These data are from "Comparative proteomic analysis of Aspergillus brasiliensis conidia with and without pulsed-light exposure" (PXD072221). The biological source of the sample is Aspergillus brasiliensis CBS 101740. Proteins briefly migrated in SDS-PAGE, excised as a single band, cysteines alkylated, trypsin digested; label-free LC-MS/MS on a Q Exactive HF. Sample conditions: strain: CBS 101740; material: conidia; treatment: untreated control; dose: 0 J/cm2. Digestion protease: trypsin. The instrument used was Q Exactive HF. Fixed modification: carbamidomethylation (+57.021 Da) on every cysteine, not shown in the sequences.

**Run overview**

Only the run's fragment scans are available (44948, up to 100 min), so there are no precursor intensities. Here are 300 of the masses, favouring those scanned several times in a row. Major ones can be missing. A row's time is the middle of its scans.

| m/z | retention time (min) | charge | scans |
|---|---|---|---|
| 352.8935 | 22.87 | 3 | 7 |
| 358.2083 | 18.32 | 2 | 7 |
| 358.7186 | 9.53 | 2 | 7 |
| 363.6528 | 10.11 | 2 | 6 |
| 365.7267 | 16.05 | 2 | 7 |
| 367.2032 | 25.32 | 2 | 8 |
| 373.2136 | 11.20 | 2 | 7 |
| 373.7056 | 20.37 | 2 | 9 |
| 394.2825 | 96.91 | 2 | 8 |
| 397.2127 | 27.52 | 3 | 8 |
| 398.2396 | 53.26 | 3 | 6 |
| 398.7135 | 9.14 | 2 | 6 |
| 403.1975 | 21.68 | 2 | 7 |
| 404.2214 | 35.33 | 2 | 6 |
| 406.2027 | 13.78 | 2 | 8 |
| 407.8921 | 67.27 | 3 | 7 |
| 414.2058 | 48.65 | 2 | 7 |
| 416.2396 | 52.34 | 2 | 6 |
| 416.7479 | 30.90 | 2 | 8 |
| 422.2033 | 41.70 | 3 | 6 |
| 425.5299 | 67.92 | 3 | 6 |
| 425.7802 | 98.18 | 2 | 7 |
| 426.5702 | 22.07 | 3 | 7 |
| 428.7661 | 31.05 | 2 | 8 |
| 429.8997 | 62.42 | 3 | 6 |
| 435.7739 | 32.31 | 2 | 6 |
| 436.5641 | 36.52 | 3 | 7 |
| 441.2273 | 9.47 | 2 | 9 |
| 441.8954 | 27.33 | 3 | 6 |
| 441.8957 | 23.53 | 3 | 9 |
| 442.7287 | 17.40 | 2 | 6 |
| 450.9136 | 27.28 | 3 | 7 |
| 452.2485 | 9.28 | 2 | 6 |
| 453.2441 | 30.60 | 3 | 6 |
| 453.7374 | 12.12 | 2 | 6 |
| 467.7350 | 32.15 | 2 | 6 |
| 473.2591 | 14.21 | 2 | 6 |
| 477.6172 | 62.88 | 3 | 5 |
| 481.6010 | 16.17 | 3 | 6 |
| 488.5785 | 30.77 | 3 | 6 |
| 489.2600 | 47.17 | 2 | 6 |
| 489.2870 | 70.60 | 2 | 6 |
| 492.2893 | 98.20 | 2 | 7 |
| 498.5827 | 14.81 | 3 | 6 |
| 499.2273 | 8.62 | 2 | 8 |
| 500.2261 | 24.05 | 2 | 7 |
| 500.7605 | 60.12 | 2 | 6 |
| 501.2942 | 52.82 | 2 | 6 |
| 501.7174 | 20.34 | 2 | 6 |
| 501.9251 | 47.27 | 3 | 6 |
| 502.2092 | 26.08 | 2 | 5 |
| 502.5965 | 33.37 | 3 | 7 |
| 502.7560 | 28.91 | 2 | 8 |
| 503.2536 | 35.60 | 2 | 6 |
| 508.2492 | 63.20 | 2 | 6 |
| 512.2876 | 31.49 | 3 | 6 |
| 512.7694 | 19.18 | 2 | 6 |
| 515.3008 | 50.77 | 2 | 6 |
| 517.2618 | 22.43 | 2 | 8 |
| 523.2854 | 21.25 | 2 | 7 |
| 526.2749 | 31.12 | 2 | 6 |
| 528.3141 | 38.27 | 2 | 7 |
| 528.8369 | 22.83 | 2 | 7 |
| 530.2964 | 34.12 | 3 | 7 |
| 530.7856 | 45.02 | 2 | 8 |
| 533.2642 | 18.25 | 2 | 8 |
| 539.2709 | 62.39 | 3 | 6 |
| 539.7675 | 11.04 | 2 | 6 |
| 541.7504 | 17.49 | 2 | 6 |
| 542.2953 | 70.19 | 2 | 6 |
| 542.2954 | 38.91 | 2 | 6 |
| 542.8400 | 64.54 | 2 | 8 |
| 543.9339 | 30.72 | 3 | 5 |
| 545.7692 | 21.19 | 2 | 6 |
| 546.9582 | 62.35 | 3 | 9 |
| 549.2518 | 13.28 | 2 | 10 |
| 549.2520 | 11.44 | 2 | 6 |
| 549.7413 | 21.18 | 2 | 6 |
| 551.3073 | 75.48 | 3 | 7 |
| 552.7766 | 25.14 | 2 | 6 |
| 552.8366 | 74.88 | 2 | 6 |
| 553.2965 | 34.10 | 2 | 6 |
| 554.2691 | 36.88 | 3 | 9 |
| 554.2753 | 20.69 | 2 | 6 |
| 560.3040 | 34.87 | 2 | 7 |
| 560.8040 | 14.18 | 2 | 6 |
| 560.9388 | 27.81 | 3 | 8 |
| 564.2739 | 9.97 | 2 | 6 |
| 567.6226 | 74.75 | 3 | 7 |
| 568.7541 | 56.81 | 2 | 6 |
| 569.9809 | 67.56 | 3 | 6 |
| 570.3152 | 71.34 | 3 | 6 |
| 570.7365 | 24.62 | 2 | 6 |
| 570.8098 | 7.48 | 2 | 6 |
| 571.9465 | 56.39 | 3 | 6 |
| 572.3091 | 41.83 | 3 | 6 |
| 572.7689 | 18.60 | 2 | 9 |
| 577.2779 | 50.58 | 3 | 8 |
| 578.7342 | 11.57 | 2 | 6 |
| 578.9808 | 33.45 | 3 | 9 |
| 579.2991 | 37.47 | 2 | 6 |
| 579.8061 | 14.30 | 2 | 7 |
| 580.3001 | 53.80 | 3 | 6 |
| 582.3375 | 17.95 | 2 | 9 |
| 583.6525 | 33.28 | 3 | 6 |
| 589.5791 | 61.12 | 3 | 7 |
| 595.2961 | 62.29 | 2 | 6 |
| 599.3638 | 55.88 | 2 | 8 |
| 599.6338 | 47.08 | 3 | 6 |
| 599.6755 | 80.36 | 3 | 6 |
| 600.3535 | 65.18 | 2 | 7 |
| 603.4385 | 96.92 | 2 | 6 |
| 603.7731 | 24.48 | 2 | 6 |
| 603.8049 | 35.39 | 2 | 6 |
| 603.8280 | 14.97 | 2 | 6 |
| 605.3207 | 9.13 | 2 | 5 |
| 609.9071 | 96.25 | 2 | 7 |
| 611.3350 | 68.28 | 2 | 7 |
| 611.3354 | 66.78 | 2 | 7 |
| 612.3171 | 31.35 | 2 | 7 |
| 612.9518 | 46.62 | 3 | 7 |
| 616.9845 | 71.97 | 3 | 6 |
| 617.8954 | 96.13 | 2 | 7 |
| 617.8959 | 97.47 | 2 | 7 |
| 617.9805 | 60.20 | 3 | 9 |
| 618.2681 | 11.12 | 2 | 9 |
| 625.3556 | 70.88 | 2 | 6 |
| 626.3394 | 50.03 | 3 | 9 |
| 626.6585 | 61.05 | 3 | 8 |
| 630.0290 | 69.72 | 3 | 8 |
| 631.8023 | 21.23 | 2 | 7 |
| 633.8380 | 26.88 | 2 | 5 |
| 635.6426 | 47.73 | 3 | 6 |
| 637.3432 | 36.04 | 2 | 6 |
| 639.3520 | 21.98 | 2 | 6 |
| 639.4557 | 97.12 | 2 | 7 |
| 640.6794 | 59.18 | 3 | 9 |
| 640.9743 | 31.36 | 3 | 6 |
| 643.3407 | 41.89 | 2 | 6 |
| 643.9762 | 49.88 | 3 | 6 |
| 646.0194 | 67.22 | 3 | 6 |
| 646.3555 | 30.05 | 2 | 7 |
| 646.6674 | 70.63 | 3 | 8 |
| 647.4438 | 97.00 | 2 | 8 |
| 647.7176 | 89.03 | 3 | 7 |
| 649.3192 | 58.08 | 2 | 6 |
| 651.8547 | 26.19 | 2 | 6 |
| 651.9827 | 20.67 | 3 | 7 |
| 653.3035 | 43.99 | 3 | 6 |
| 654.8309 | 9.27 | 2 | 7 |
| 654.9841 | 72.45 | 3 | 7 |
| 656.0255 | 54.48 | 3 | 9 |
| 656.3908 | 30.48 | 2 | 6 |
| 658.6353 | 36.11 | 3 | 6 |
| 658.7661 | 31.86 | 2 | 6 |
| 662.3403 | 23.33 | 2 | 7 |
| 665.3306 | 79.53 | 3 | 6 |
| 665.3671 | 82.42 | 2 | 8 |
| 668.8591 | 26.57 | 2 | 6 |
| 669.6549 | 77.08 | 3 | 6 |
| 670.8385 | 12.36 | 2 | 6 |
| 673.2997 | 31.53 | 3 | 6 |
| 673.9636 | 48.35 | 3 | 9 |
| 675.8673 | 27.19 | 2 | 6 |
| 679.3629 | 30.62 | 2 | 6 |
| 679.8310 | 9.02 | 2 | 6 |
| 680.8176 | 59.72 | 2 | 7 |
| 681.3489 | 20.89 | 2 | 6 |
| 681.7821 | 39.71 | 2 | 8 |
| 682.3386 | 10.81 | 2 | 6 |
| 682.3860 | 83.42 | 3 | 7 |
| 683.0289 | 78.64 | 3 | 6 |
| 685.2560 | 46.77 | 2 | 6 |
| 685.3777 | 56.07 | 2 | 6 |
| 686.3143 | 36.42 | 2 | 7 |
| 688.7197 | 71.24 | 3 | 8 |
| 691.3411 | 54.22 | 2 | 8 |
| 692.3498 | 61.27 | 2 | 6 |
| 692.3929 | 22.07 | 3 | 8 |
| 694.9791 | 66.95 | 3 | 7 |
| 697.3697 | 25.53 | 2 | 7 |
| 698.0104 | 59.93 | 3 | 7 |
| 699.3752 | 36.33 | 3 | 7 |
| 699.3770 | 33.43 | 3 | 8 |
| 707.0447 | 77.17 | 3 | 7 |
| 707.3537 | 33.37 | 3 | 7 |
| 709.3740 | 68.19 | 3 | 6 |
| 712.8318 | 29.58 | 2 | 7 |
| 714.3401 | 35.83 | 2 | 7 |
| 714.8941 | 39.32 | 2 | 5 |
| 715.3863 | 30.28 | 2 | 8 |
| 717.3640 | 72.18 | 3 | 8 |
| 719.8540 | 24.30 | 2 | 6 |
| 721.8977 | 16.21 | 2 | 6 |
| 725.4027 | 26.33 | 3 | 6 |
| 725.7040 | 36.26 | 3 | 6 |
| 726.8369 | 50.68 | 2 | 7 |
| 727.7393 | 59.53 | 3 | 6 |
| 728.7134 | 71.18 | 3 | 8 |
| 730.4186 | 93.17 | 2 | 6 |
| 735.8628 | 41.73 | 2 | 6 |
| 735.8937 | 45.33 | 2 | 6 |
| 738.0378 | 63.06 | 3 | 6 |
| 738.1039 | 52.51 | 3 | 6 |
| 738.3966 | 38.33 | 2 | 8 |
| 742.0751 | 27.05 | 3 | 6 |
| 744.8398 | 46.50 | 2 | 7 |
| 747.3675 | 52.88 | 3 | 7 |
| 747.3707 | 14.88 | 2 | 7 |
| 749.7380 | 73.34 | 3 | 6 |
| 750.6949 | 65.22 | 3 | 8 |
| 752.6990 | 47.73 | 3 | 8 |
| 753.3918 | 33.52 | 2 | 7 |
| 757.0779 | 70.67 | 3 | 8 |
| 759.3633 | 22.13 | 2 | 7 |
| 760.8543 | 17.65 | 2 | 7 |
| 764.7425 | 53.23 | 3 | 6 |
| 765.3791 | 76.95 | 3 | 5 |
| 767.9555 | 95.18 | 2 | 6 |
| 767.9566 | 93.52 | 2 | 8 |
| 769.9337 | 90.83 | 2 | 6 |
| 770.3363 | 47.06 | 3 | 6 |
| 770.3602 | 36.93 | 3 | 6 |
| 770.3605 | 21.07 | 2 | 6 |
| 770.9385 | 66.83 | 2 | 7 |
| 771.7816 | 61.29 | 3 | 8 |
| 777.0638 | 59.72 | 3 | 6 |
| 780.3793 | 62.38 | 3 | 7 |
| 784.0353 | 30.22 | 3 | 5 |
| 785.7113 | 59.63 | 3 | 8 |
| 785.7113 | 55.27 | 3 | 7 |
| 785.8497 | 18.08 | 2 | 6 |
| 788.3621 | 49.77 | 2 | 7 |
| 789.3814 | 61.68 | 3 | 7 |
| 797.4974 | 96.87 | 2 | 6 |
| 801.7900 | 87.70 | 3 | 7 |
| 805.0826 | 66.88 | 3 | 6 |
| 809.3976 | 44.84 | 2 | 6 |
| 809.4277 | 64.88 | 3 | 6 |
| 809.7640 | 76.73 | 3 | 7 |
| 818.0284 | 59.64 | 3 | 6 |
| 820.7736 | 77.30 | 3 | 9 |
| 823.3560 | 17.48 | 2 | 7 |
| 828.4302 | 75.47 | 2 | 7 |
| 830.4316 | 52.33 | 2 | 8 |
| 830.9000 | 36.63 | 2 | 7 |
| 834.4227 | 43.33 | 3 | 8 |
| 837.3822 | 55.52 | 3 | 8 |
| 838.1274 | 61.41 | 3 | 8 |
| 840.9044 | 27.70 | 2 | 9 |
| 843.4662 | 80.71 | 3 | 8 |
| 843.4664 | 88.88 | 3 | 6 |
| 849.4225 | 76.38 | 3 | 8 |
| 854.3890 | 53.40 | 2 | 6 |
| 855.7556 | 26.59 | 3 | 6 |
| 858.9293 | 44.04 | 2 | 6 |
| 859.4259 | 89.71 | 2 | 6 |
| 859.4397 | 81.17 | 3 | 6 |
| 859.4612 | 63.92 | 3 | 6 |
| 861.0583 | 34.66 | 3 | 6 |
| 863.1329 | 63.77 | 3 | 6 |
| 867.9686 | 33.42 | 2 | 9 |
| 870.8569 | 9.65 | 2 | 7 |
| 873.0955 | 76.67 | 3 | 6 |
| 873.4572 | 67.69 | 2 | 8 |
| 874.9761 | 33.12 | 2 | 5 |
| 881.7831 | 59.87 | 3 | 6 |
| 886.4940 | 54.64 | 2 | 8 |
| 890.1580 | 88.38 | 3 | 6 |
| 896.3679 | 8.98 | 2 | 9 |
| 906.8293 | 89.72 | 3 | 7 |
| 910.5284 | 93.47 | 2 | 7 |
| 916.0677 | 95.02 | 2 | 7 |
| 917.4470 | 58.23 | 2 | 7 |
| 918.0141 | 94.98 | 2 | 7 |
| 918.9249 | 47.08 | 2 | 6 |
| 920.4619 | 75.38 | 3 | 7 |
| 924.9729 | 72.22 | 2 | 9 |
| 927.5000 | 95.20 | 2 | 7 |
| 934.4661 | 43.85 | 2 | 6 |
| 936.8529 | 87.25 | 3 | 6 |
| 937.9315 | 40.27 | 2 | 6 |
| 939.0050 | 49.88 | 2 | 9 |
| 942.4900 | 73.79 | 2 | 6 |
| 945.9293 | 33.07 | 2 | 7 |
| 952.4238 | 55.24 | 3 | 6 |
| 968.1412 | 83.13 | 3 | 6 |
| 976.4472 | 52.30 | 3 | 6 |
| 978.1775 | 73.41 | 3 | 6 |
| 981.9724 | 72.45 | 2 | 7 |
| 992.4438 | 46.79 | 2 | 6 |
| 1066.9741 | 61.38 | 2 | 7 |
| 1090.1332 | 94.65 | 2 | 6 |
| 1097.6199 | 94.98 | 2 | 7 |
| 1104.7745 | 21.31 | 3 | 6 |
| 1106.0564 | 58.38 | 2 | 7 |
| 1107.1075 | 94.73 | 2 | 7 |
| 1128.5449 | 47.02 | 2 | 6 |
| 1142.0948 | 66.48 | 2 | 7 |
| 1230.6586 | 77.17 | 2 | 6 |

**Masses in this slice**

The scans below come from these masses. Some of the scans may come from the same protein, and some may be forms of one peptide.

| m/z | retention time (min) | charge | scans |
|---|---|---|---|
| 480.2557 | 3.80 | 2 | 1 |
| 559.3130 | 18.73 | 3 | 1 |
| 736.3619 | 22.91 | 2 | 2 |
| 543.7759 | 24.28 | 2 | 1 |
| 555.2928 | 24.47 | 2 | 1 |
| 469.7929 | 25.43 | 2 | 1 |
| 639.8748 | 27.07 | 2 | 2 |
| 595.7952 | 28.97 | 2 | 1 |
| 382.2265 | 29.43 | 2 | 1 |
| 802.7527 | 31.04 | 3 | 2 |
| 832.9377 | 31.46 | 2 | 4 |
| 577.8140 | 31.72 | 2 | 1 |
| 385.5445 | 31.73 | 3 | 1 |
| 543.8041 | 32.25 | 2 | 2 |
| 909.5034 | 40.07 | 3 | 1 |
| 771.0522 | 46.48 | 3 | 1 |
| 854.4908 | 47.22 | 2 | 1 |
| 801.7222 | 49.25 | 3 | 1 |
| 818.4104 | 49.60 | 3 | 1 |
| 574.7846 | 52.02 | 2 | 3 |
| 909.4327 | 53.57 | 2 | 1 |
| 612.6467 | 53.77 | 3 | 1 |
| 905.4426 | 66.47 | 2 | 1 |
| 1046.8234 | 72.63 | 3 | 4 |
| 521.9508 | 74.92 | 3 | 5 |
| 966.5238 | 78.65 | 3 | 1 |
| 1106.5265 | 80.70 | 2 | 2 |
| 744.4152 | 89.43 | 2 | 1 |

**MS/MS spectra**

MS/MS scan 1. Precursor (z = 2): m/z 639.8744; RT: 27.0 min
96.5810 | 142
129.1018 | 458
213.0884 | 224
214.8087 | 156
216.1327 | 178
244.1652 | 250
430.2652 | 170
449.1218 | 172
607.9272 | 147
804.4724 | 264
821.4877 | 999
Best match: KSEIPGPVLNPK (good, 90%)
Source protein: RCC1-like domain-containing protein (ASPBRDRAFT_38459, A0A1L9UWJ0)
Matched peaks:
| m/z | ion |
|---|---|
| 821.4877 | y8+ |
| 129.1018 | y1-H2O+ |
| 804.4724 | y8-NH3+ |
| 244.1652 | y2+ |
| 216.1327 | b2+ |

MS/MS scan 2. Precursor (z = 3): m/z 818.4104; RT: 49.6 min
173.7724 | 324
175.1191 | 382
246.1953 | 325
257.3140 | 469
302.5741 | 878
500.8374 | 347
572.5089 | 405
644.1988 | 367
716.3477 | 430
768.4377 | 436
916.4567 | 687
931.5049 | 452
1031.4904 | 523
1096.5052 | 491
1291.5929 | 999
Best match: QLRQELYTQPYDSIDFAAHR isolated at M+2 (good, 90%)
Source protein: Terpene cyclase/mutase family member (ASPBRDRAFT_45616, A0A1L9UCG6)
Matched peaks:
| m/z | ion |
|---|---|
| 916.4567 | y8+ |
| 1031.4904 | y9+ |
| 931.5049 | b7+ |
| 768.4377 | b6+ |
| 716.3477 | y6+ |
| 175.1191 | y1+ |

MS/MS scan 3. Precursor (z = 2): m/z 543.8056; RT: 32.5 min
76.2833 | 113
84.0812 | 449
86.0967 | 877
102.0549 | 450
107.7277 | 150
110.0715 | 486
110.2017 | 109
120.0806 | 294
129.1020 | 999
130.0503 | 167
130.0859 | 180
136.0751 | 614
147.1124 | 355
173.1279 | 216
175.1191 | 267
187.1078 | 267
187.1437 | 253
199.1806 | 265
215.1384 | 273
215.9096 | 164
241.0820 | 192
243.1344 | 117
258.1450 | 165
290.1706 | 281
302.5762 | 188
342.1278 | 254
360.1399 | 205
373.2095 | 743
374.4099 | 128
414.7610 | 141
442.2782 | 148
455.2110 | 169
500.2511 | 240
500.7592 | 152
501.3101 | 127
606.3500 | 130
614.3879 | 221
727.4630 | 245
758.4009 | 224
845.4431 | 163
Best match: [+42.0106]-SETLLKPEK (firm, 99%)
Source protein: PCI domain-containing protein (ASPBRDRAFT_114670, A0A1L9V2S8)
Matched peaks:
| m/z | ion |
|---|---|
| 129.1020 | y1-H2O+ |
| 86.0967 | immonium L/I |
| 373.2095 | y3+ |
| 102.0549 | a1+ |
| 84.0812 | immonium K-NH3 |
| 147.1124 | y1+ |
| 215.1384 | TL internal |
| 342.1278 | b3-H2O+ |
| 187.1437 | TL-CO internal |
| 727.4630 | y6+ |
| 614.3879 | y5+ |
| 360.1399 | b3+ |
| 241.0820 | b2-H2O+ |
| 130.0859 | y1-NH3+ |
| 455.2110 | b4-H2O+ |
| 130.0503 | b1+ |
| 258.1450 | y2-H2O+ |
| 414.7610 | y7++ |
| 501.3101 | y4+ |

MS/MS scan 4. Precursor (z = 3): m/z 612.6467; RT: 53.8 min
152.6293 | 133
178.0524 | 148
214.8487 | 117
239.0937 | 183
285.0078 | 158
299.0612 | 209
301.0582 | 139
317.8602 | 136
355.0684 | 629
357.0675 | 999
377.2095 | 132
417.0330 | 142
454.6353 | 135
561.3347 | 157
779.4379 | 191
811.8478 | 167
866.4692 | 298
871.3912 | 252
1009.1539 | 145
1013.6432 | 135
Best match: TRDDPSQAVSFALATTR (good, 90%)
Source protein: HECT-type E3 ubiquitin transferase (ASPBRDRAFT_196505, A0A1L9UH74)
Matched peaks:
| m/z | ion |
|---|---|
| 866.4692 | y8+ |
| 871.3912 | b8+ |
| 779.4379 | y7+ |
| 561.3347 | y5+ |
| 377.2095 | y3+ |

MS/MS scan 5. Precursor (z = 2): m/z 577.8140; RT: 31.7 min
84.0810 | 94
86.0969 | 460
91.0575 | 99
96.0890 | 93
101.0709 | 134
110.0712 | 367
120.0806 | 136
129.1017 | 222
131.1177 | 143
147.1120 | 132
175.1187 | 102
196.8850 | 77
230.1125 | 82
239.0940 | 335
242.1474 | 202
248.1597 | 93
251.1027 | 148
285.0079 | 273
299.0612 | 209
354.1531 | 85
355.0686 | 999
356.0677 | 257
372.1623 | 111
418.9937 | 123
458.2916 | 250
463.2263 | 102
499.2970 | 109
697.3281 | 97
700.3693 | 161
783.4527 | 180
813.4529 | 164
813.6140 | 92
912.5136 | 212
Best match: FSHPLDPLTK (good, 90%)
Source protein: Terpene cyclase/mutase family member (ASPBRDRAFT_45616, A0A1L9UCG6)
Matched peaks:
| m/z | ion |
|---|---|
| 86.0969 | immonium L/I |
| 110.0712 | immonium H |
| 458.2916 | y4+ |
| 129.1017 | y1-H2O+ |
| 783.4527 | y7+ |
| 120.0806 | immonium F |
| 147.1120 | y1+ |
| 372.1623 | b3+ |
| 463.2263 | HPLD internal |
| 697.3281 | b6+ |
| 84.0810 | immonium K-NH3 |
| 248.1597 | y2+ |
| 354.1531 | b3-H2O+ |

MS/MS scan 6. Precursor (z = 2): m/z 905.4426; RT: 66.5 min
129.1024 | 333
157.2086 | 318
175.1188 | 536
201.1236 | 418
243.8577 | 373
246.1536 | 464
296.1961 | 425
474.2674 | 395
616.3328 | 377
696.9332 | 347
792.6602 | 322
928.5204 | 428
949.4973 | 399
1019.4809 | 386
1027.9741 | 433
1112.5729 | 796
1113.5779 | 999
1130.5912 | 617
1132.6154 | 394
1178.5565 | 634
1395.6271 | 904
Best match: LSLTGCNDQSFLEVAR (good, 90%)
Source protein: Nuclear envelope pore membrane protein (ASPBRDRAFT_269395, A0A1L9V362)
Matched peaks:
| m/z | ion |
|---|---|
| 1395.6271 | y12+ |
| 1178.5565 | y10+ |
| 175.1188 | y1+ |
| 246.1536 | y2+ |
| 296.1961 | b3-H2O+ |
| 201.1236 | b2+ |
| 949.4973 | y8+ |
| 474.2674 | y4+ |

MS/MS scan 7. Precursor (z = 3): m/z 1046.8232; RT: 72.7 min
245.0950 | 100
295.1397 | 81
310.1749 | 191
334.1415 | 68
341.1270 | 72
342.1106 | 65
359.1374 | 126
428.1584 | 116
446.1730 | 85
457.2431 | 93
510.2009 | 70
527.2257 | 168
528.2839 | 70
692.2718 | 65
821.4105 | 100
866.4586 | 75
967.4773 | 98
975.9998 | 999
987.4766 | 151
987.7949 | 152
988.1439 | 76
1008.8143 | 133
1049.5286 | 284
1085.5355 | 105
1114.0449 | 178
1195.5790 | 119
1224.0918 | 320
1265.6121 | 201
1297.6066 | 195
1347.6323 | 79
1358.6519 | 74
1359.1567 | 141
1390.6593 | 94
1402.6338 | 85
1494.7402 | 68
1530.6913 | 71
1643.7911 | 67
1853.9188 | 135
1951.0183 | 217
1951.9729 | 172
Best match: NPM[+15.9949]SVM[+15.9949]GYEFPPLLQTTDRDSAQAFYK (firm, 99%)
Source protein: Peptidase metallopeptidase domain-containing protein (ASPBRDRAFT_36076, A0A1L9UZ32)
Matched peaks:
| m/z | ion |
|---|---|
| 975.9998 | y17++ |
| 1224.0918 | y21++ |
| 1049.5286 | y18++ |
| 1265.6121 | y22-CH4SO++ |
| 1297.6066 | y22++ |
| 310.1749 | y2+ |
| 1114.0449 | y19++ |
| 527.2257 | b5-H2O+ |
| 1359.1567 | y24-CH4SO++ isotope |
| 1853.9188 | y16+ |
| 359.1374 | b3+ |
| 1195.5790 | y20++ |
| 428.1584 | b4-H2O+ |
| 1085.5355 | y9+ |
| 245.0950 | PM[+15.9949] internal |
| 967.4773 | y17-NH3++ |
| 1390.6593 | y24++ |
| 457.2431 | y3+ |
| 446.1730 | b4+ |
| 1402.6338 | y12+ |
| 295.1397 | b3-CH4SO+ |
| 1358.6519 | y24-CH4SO++ |
| 341.1270 | b3-H2O+ |
| 1530.6913 | y13+ |
| 528.2839 | y4+ |
| 334.1415 | M[+15.9949]SV internal |
| 1643.7911 | y14+ |
| 692.2718 | b6+ |
| 342.1106 | b3-NH3+ |

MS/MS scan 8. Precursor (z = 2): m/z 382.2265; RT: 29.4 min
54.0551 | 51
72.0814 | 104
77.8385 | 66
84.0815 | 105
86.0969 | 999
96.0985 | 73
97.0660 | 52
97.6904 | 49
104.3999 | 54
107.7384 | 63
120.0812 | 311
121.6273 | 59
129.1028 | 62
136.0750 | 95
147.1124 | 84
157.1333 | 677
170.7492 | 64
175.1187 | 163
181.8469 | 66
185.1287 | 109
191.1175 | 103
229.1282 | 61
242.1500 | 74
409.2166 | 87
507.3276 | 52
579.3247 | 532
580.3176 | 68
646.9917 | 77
Best match: ALGLYAR (speculative, 30%)
Source protein: Terpene cyclase/mutase family member (ASPBRDRAFT_45616, A0A1L9UCG6), if the peptide is right
Matched peaks:
| m/z | ion |
|---|---|
| 86.0969 | immonium L/I |
| 157.1333 | a2+ |
| 579.3247 | y5+ |
| 175.1187 | y1+ |
| 185.1287 | b2+ |
| 136.0750 | immonium Y |
| 409.2166 | y3+ |
| 242.1500 | b3+ |
| 229.1282 | y2-NH3+ |

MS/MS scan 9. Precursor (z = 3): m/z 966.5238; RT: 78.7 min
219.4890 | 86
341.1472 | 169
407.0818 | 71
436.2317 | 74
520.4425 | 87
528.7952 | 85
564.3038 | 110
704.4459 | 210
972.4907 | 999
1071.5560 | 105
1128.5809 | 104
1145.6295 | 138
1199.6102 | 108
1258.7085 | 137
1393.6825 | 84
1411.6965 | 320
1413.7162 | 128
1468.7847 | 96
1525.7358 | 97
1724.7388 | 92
Best match: QIVHILPEGSAILNPDQVPLCIDAQR isolated at M+1 (good, 90%)
Source protein: Nuclear envelope pore membrane protein (ASPBRDRAFT_269395, A0A1L9V362)
Matched peaks:
| m/z | ion |
|---|---|
| 972.4907 | y8+ |
| 1411.6965 | y12+ |
| 704.4459 | b6+ |
| 341.1472 | PDQ internal |
| 1145.6295 | b11+ |
| 1258.7085 | b12+ |
| 1199.6102 | y10+ |
| 1071.5560 | y9+ |
| 1525.7358 | y13+ |
| 528.7952 | b10-H2O++ |
| 1393.6825 | y12-H2O+ |

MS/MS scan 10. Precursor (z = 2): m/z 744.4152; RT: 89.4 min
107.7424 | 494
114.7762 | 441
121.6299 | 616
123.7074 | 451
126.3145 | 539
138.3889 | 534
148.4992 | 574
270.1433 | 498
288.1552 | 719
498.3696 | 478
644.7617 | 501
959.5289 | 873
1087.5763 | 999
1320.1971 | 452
Best match: SSLLQSLLGDLWR (good, 90%)
Source protein: ABC metal ion transporter (ASPBRDRAFT_46741, A0A1L9UA17)
Matched peaks:
| m/z | ion |
|---|---|
| 1087.5763 | y9+ |
| 959.5289 | y8+ |
| 288.1552 | b3+ |
| 270.1433 | b3-H2O+ |

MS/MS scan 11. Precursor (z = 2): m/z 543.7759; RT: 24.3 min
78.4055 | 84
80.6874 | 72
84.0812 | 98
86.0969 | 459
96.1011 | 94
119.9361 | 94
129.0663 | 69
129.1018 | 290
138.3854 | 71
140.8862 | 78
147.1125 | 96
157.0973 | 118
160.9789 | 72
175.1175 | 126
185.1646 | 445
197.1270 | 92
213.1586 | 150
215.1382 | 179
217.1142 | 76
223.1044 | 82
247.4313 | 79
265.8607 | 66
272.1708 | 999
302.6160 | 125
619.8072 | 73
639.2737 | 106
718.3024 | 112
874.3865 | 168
Best match: LVGVSEDDPR (good, 90%)
Source protein: Terpene cyclase/mutase family member (ASPBRDRAFT_45616, A0A1L9UCG6)
Matched peaks:
| m/z | ion |
|---|---|
| 272.1708 | y2+ |
| 86.0969 | immonium L/I |
| 185.1646 | a2+ |
| 129.1018 | VG-CO internal |
| 874.3865 | y8+ |
| 213.1586 | b2+ |
| 175.1175 | y1+ |
| 157.0973 | VG internal |
| 718.3024 | y6+ |

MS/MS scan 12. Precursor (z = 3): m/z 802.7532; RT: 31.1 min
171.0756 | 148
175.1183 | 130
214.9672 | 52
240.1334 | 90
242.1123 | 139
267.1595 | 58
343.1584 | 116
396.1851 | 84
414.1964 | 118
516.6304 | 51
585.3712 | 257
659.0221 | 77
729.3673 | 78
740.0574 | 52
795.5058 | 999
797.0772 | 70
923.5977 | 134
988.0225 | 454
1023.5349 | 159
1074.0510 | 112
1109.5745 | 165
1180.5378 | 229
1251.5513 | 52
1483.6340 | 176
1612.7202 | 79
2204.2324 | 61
Best match: STATAPGRYTCSTEKPIPVTIR (good, 90%)
Source protein: Peptidase metallopeptidase domain-containing protein (ASPBRDRAFT_36076, A0A1L9UZ32)
Matched peaks:
| m/z | ion |
|---|---|
| 795.5058 | y7+ |
| 988.0225 | y17++ |
| 585.3712 | y5+ |
| 1483.6340 | b14+ |
| 1109.5745 | y20++ |
| 1023.5349 | y18++ |
| 171.0756 | b2-H2O+ |
| 242.1123 | b3-H2O+ |
| 923.5977 | y8+ |
| 175.1183 | y1+ |
| 414.1964 | b5-H2O+ |
| 343.1584 | b4-H2O+ |
| 1074.0510 | y19++ |
| 797.0772 | parent-NH3+++ |
| 740.0574 | y20+++ |

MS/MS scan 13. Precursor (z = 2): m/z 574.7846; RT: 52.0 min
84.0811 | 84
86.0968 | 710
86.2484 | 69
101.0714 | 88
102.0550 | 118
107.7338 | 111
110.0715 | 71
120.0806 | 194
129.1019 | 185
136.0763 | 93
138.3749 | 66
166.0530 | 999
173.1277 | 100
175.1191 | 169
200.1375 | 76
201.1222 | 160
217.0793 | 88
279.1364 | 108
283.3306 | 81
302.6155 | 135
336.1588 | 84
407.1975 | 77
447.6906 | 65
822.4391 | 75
Best match: LSENLNAAGLM[+15.9949] (firm, 99%)
Source protein: MARVEL domain-containing protein (ASPBRDRAFT_52225, A0A1L9UYM4)
Matched peaks:
| m/z | ion |
|---|---|
| 166.0530 | y1+ |
| 86.0968 | immonium L/I |
| 201.1222 | b2+ |
| 102.0550 | immonium E |
| 279.1364 | y2+ |
| 173.1277 | a2+ |
| 217.0793 | SE internal |
| 336.1588 | y3+ |
| 407.1975 | y4+ |

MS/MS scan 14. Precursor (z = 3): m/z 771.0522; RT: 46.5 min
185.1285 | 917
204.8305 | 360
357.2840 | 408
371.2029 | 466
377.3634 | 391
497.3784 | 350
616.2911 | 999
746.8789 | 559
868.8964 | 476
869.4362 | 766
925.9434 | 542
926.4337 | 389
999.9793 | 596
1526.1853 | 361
Best match: ALEFLEDHQLRENVPDQEK isolated at M+1 (tentative, 60%)
Source protein: Terpene cyclase/mutase family member (ASPBRDRAFT_45616, A0A1L9UCG6), if the peptide is right
Matched peaks:
| m/z | ion |
|---|---|
| 616.2911 | y5+ |
| 185.1285 | b2+ |
| 746.8789 | y12++ |
| 868.8964 | y14++ |

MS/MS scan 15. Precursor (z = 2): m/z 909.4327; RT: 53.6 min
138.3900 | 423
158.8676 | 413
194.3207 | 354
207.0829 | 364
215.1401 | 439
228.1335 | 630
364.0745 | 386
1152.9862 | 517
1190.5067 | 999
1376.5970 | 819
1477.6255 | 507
Best match: GAVLTWGCEEQNQLGR (good, 90%)
Source protein: RCC1-like domain-containing protein (ASPBRDRAFT_38459, A0A1L9UWJ0)
Matched peaks:
| m/z | ion |
|---|---|
| 1190.5067 | y10+ |
| 1376.5970 | y11+ |
| 228.1335 | b3+ |
| 1477.6255 | y12+ |
| 215.1401 | LT internal |

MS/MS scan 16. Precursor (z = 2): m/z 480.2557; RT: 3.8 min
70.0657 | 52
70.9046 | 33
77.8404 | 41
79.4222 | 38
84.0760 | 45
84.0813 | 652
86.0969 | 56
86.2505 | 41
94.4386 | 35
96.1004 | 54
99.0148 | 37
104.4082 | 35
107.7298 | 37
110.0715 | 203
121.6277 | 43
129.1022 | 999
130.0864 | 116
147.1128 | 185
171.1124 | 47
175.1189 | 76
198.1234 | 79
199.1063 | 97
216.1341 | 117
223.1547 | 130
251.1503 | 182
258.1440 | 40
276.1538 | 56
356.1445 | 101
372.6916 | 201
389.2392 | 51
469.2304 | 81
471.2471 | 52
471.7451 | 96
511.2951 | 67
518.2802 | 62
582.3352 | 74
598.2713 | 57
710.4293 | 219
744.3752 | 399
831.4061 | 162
Best match: KSPEEIEK (firm, 99%)
Source protein: PCI domain-containing protein (ASPBRDRAFT_114670, A0A1L9V2S8)
Matched peaks:
| m/z | ion |
|---|---|
| 129.1022 | y1-H2O+ |
| 84.0813 | immonium K-NH3 |
| 744.3752 | y6+ |
| 372.6916 | y6++ |
| 147.1128 | y1+ |
| 831.4061 | y7+ |
| 216.1341 | b2+ |
| 130.0864 | y1-NH3+ |
| 356.1445 | PEE internal |
| 199.1063 | b2-NH3+ |
| 471.7451 | parent-NH3++ |
| 469.2304 | PEEI internal |
| 198.1234 | b2-H2O+ |
| 518.2802 | y4+ |
| 598.2713 | PEEIE internal |
| 86.0969 | immonium L/I |
| 276.1538 | y2+ |
| 471.2471 | parent-H2O++ |
| 70.0657 | immonium P |
| 389.2392 | y3+ |
| 258.1440 | y2-H2O+ |

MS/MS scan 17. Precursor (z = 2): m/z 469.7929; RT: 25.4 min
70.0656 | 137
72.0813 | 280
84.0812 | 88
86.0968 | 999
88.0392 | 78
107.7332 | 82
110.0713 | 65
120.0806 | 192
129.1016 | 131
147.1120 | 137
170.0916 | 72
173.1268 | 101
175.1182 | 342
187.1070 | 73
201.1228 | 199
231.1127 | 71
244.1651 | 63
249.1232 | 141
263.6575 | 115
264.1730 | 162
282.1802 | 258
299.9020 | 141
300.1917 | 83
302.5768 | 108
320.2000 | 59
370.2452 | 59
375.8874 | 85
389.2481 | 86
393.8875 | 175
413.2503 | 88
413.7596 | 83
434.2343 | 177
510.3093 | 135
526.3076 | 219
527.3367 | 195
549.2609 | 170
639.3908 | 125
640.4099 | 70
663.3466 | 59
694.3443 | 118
Best match: LSVIHTLR (firm, 99%)
Source protein: PCI domain-containing protein (ASPBRDRAFT_114670, A0A1L9V2S8)
Matched peaks:
| m/z | ion |
|---|---|
| 86.0968 | immonium L/I |
| 175.1182 | y1+ |
| 72.0813 | immonium V |
| 282.1802 | b3-H2O+ |
| 526.3076 | y4+ |
| 201.1228 | b2+ |
| 639.3908 | y5+ |
| 263.6575 | y4++ |
| 173.1268 | a2+ |
| 413.2503 | y7++ |
| 389.2481 | y3+ |
| 300.1917 | b3+ |
| 187.1070 | SV internal |
| 110.0713 | immonium H |
| 320.2000 | y5++ |

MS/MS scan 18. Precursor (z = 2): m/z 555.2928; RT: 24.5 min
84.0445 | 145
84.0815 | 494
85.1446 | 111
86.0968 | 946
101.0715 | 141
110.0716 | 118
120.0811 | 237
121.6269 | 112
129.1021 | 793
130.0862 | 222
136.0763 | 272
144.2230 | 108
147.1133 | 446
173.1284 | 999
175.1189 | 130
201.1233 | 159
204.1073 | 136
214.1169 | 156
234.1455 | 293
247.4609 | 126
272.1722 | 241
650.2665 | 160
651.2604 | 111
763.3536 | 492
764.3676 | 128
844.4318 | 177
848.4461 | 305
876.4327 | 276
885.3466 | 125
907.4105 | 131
Best match: RGCEFLISK (firm, 98%)
Source protein: Terpene cyclase/mutase family member (ASPBRDRAFT_45616, A0A1L9UCG6)
Matched peaks:
| m/z | ion |
|---|---|
| 86.0968 | immonium L/I |
| 129.1021 | y1-H2O+ |
| 84.0815 | immonium K-NH3 |
| 763.3536 | b6+ |
| 147.1133 | y1+ |
| 848.4461 | a7+ |
| 234.1455 | y2+ |
| 876.4327 | b7+ |
| 120.0811 | immonium F |
| 130.0862 | y1-NH3+ |
| 650.2665 | b5+ |
| 84.0445 | immonium E-H2O |

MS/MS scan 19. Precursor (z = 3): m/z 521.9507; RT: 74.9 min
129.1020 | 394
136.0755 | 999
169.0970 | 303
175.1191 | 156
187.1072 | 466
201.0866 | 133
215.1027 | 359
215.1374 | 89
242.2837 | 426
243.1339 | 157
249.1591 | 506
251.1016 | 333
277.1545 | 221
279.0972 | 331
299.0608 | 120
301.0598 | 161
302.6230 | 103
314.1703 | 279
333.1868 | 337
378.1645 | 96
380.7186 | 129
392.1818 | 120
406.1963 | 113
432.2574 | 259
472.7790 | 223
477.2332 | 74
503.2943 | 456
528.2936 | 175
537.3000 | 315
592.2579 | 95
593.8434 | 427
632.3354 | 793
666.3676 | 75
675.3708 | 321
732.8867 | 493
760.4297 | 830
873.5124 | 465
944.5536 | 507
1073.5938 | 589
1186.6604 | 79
Best match: VDYLEALKEAVGTR (firm, 99%)
Source protein: Peptidase metallopeptidase domain-containing protein (ASPBRDRAFT_36076, A0A1L9UZ32)
Matched peaks:
| m/z | ion |
|---|---|
| 136.0755 | immonium Y |
| 760.4297 | y7+ |
| 632.3354 | y6+ |
| 1073.5938 | y10+ |
| 944.5536 | y9+ |
| 249.1591 | YL-CO internal |
| 732.8867 | y13++ |
| 187.1072 | a2+ |
| 873.5124 | y8+ |
| 503.2943 | y5+ |
| 593.8434 | y11++ |
| 215.1027 | b2+ |
| 333.1868 | y3+ |
| 251.1016 | DY-CO internal |
| 279.0972 | DY internal |
| 675.3708 | y12++ |
| 537.3000 | y10++ |
| 314.1703 | LEA internal |
| 432.2574 | y4+ |
| 472.7790 | y9++ |
| 277.1545 | YL internal |
| 528.2936 | y10-H2O++ |
| 243.1339 | LE internal |
| 175.1191 | y1+ |
| 201.0866 | EA internal |
| 380.7186 | y7++ |
| 392.1818 | DYL internal |
| 406.1963 | YLE internal |
| 378.1645 | b3+ |
| 215.1374 | LE-CO internal |
| 1186.6604 | y11+ |
| 666.3676 | y12-H2O++ |
| 477.2332 | YLEA internal |

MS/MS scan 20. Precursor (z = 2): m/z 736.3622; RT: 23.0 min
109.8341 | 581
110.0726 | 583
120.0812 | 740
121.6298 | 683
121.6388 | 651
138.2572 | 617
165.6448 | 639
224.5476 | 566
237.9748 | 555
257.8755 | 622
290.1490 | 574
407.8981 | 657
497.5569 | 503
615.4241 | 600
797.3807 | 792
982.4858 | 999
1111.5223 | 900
Best match: AAFAEGKTEGFTSR (good, 90%)
Source protein: 60S ribosomal protein L13 (ASPBRDRAFT_49821, A0A1L9UYP9)
Matched peaks:
| m/z | ion |
|---|---|
| 982.4858 | y9+ |
| 1111.5223 | y10+ |
| 797.3807 | y7+ |
| 120.0812 | immonium F |
| 290.1490 | b3+ |

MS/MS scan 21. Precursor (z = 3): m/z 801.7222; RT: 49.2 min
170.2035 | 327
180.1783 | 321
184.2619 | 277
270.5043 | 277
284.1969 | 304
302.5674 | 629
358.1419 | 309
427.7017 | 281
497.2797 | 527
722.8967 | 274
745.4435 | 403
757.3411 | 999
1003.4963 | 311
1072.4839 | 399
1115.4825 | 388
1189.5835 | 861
Best match: TRSPDEAPMEVDDDVTDLKLR isolated at M+1 (tentative, 60%)
Source protein: PCI domain-containing protein (ASPBRDRAFT_114670, A0A1L9V2S8), if the peptide is right
Matched peaks:
| m/z | ion |
|---|---|
| 757.3411 | b7+ |
| 1189.5835 | y10+ |
| 745.4435 | y6+ |
| 358.1419 | PME internal |
| 427.7017 | b8++ |

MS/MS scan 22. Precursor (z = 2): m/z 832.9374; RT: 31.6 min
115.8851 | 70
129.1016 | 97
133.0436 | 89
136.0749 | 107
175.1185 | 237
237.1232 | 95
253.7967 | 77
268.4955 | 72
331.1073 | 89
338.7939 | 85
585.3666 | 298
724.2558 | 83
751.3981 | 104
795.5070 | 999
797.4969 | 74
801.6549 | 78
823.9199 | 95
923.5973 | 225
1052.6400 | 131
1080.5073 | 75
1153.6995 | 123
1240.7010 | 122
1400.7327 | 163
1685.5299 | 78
Relative to scan 12, the neutral mass is about 741.38 Da lighter. Recurring here: scan 12's y1+, y5+, y7+ and y8+.
Best match: YTCSTEKPIPVTIR (firm, 99%)
Source protein: Peptidase metallopeptidase domain-containing protein (ASPBRDRAFT_36076, A0A1L9UZ32)
Matched peaks:
| m/z | ion |
|---|---|
| 795.5070 | y7+ |
| 585.3666 | y5+ |
| 175.1185 | y1+ |
| 923.5973 | y8+ |
| 1400.7327 | y12+ |
| 1052.6400 | y9+ |
| 1153.6995 | y10+ |
| 1240.7010 | y11+ |
| 136.0749 | immonium Y |
| 751.3981 | y13++ |
| 237.1232 | a2+ |
| 823.9199 | parent-H2O++ |
| 133.0436 | immonium C(cam) |
| 724.2558 | b6-H2O+ |
| 1080.5073 | b9+ |

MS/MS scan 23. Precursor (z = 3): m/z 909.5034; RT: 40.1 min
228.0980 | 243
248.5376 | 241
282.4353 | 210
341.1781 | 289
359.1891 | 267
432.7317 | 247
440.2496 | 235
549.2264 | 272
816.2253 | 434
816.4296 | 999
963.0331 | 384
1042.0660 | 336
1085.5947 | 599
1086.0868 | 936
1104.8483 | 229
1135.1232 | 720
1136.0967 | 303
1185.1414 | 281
Best match: ASSIVVSGTPIHRPNGQILANPTATPK (tentative, 60%)
Source protein: Fumarylacetoacetase (ASPBRDRAFT_25267, A0A1L9V109), if the peptide is right
Matched peaks:
| m/z | ion |
|---|---|
| 1086.0868 | y21++ isotope |
| 1135.1232 | y22++ |
| 1085.5947 | y21++ |
| 963.0331 | y18++ |
| 1042.0660 | y20++ |
| 341.1781 | b4-H2O+ |
| 359.1891 | b4+ |
| 228.0980 | b3-H2O+ |
| 440.2496 | b5-H2O+ |

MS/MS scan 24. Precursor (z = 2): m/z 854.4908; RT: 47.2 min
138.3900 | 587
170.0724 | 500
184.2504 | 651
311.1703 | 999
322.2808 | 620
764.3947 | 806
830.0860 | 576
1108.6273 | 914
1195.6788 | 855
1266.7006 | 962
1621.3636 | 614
Best match: VTQLASGAQHVLALTAK (tentative, 60%)
Source protein: RCC1-like domain-containing protein (ASPBRDRAFT_38459, A0A1L9UWJ0), if the peptide is right
Matched peaks:
| m/z | ion |
|---|---|
| 311.1703 | b3-H2O+ |
| 1266.7006 | y13+ |
| 1108.6273 | y11+ |
| 1195.6788 | y12+ |

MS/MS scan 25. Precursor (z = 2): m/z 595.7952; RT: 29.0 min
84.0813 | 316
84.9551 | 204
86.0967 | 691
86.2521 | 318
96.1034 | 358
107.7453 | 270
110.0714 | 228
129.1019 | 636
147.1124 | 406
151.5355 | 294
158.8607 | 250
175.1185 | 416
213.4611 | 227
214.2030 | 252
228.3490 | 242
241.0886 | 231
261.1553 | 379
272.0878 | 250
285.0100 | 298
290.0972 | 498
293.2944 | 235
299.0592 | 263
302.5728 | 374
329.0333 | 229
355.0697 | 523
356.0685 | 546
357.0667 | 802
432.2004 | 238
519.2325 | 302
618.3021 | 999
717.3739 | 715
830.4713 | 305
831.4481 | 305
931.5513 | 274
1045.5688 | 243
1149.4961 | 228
Best match: SSDALVVSCPR (firm, 99%)
Source protein: Nuclear envelope pore membrane protein (ASPBRDRAFT_269395, A0A1L9V362)
Matched peaks:
| m/z | ion |
|---|---|
| 618.3021 | y5+ |
| 717.3739 | y6+ |
| 86.0967 | immonium L/I |
| 290.0972 | b3+ |
| 175.1185 | y1+ |
| 519.2325 | y4+ |
| 272.0878 | b3-H2O+ |
| 432.2004 | y3+ |

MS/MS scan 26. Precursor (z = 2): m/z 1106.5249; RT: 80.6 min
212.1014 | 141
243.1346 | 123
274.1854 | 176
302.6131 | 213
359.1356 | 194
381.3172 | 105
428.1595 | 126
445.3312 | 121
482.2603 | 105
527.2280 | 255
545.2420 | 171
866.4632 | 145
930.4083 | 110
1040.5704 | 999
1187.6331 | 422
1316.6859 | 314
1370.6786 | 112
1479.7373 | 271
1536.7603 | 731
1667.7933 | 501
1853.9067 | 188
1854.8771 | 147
Best match: NPM[+15.9949]SVMGYEFPPLLQTTDR (good, 90%)
Source protein: Peptidase metallopeptidase domain-containing protein (ASPBRDRAFT_36076, A0A1L9UZ32)
Matched peaks:
| m/z | ion |
|---|---|
| 1040.5704 | y9+ |
| 1536.7603 | y13+ |
| 1667.7933 | y14+ |
| 1187.6331 | y10+ |
| 1316.6859 | y11+ |
| 1479.7373 | y12+ |
| 527.2280 | b5-H2O+ |
| 359.1356 | b3+ |
| 1853.9067 | y16+ |
| 545.2420 | b5+ |
| 212.1014 | b2+ |
| 428.1595 | b4-H2O+ |

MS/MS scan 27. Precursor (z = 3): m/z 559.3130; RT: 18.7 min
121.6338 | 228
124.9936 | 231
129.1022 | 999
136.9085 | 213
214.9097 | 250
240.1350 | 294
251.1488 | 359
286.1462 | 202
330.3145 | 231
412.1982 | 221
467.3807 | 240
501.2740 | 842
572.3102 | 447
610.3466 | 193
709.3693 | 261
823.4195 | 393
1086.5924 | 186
Best match: QKEALAVINHAPTQR (good, 90%)
Source protein: RCC1-like domain-containing protein (ASPBRDRAFT_38459, A0A1L9UWJ0)
Matched peaks:
| m/z | ion |
|---|---|
| 501.2740 | y4+ |
| 572.3102 | y5+ |
| 823.4195 | y7+ |
| 240.1350 | b2-NH3+ |
| 709.3693 | y6+ |
| 286.1462 | y2-NH3+ |
| 610.3466 | y11++ |
| 1086.5924 | b10-H2O+ |

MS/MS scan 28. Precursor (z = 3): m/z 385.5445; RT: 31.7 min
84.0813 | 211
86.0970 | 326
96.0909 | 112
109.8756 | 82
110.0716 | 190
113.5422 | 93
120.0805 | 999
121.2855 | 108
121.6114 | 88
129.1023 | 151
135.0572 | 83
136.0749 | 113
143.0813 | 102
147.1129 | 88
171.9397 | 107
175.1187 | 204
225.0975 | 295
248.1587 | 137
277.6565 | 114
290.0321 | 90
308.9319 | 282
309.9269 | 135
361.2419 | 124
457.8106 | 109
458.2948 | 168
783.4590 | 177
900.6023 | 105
Same neutral mass as scan 5, in a different charge state and at about the same time. Recurring here: that scan's y1+, y2+, y4+ and y7+.
Best match: FSHPLDPLTK (firm, 99%)
Source protein: Terpene cyclase/mutase family member (ASPBRDRAFT_45616, A0A1L9UCG6)
Matched peaks:
| m/z | ion |
|---|---|
| 120.0805 | immonium F |
| 86.0970 | immonium L/I |
| 225.0975 | SH internal |
| 84.0813 | immonium K-NH3 |
| 110.0716 | immonium H |
| 783.4590 | y7+ |
| 458.2948 | y4+ |
| 129.1023 | y1-H2O+ |
| 248.1587 | y2+ |
| 361.2419 | y3+ |
| 147.1129 | y1+ |

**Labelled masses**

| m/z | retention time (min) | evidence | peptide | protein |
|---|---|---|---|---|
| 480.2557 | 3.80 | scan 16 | KSPEEIEK | PCI domain-containing protein (A0A1L9V2S8) |
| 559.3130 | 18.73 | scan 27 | QKEALAVINHAPTQR | RCC1-like domain-containing protein (A0A1L9UWJ0) |
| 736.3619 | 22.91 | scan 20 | AAFAEGKTEGFTSR | 60S ribosomal protein L13 (A0A1L9UYP9) |
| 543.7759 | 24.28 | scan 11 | LVGVSEDDPR | Terpene cyclase/mutase family member (A0A1L9UCG6) |
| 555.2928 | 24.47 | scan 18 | RGCEFLISK | Terpene cyclase/mutase family member (A0A1L9UCG6) |
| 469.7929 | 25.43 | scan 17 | LSVIHTLR | PCI domain-containing protein (A0A1L9V2S8) |
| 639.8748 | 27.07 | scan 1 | KSEIPGPVLNPK | RCC1-like domain-containing protein (A0A1L9UWJ0) |
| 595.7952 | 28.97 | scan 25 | SSDALVVSCPR | Nuclear envelope pore membrane protein (A0A1L9V362) |
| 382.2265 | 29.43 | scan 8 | ALGLYAR (only a guess) | Terpene cyclase/mutase family member (A0A1L9UCG6), if the peptide is right |
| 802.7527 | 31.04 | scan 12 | STATAPGRYTCSTEKPIPVTIR | Peptidase metallopeptidase domain-containing protein (A0A1L9UZ32) |
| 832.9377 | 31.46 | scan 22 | YTCSTEKPIPVTIR | Peptidase metallopeptidase domain-containing protein (A0A1L9UZ32) |
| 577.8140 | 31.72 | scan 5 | FSHPLDPLTK | Terpene cyclase/mutase family member (A0A1L9UCG6) |
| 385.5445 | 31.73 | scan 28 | FSHPLDPLTK | Terpene cyclase/mutase family member (A0A1L9UCG6) |
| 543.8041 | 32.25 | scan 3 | [+42.0106]-SETLLKPEK | PCI domain-containing protein (A0A1L9V2S8) |
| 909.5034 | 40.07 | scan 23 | ASSIVVSGTPIHRPNGQILANPTATPK (uncertain) | Fumarylacetoacetase (A0A1L9V109), if the peptide is right |
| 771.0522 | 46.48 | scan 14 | ALEFLEDHQLRENVPDQEK isolated at M+1 (uncertain) | Terpene cyclase/mutase family member (A0A1L9UCG6), if the peptide is right |
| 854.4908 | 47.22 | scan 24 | VTQLASGAQHVLALTAK (uncertain) | RCC1-like domain-containing protein (A0A1L9UWJ0), if the peptide is right |
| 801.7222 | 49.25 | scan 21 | TRSPDEAPMEVDDDVTDLKLR isolated at M+1 (uncertain) | PCI domain-containing protein (A0A1L9V2S8), if the peptide is right |
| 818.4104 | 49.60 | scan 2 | QLRQELYTQPYDSIDFAAHR isolated at M+2 | Terpene cyclase/mutase family member (A0A1L9UCG6) |
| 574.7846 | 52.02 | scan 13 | LSENLNAAGLM[+15.9949] | MARVEL domain-containing protein (A0A1L9UYM4) |
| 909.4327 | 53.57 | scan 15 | GAVLTWGCEEQNQLGR | RCC1-like domain-containing protein (A0A1L9UWJ0) |
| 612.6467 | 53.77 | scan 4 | TRDDPSQAVSFALATTR | HECT-type E3 ubiquitin transferase (A0A1L9UH74) |
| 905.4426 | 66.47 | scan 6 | LSLTGCNDQSFLEVAR | Nuclear envelope pore membrane protein (A0A1L9V362) |
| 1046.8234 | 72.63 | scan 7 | NPM[+15.9949]SVM[+15.9949]GYEFPPLLQTTDRDSAQAFYK | Peptidase metallopeptidase domain-containing protein (A0A1L9UZ32) |
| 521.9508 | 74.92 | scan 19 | VDYLEALKEAVGTR | Peptidase metallopeptidase domain-containing protein (A0A1L9UZ32) |
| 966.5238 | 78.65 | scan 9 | QIVHILPEGSAILNPDQVPLCIDAQR isolated at M+1 | Nuclear envelope pore membrane protein (A0A1L9V362) |
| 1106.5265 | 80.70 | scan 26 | NPM[+15.9949]SVMGYEFPPLLQTTDR | Peptidase metallopeptidase domain-containing protein (A0A1L9UZ32) |
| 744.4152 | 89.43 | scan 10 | SSLLQSLLGDLWR | ABC metal ion transporter (A0A1L9UA17) |

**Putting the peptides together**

- Scans 1, 15 and 27: 3 peptides of RCC1-like domain-containing protein (ASPBRDRAFT_38459, A0A1L9UWJ0). These scans cover residues 71-85, 107-118 and 284-299 of its 526 residues. Scan 24 may belong here too.
- Scans 2, 5, 11, 18 and 28: 4 peptides of Terpene cyclase/mutase family member (ASPBRDRAFT_45616, A0A1L9UCG6). These scans cover residues 171-180, 256-285 and 620-628 of its 735 residues. Scans 8 and 14 may belong here too.
- Scans 3, 16 and 17: 3 peptides of PCI domain-containing protein (ASPBRDRAFT_114670, A0A1L9V2S8). These scans cover residues 2-10, 113-120 and 211-218 of its 488 residues. Scan 21 may belong here too.
- Scans 6, 9 and 25: 3 peptides of Nuclear envelope pore membrane protein (ASPBRDRAFT_269395, A0A1L9V362). These scans cover residues 187-212, 300-310 and 452-467 of its 1198 residues.
- Scans 7, 12, 19, 22 and 26: 5 peptides of Peptidase metallopeptidase domain-containing protein (ASPBRDRAFT_36076, A0A1L9UZ32). These scans cover residues 16-29, 54-75 and 230-256 of its 284 residues.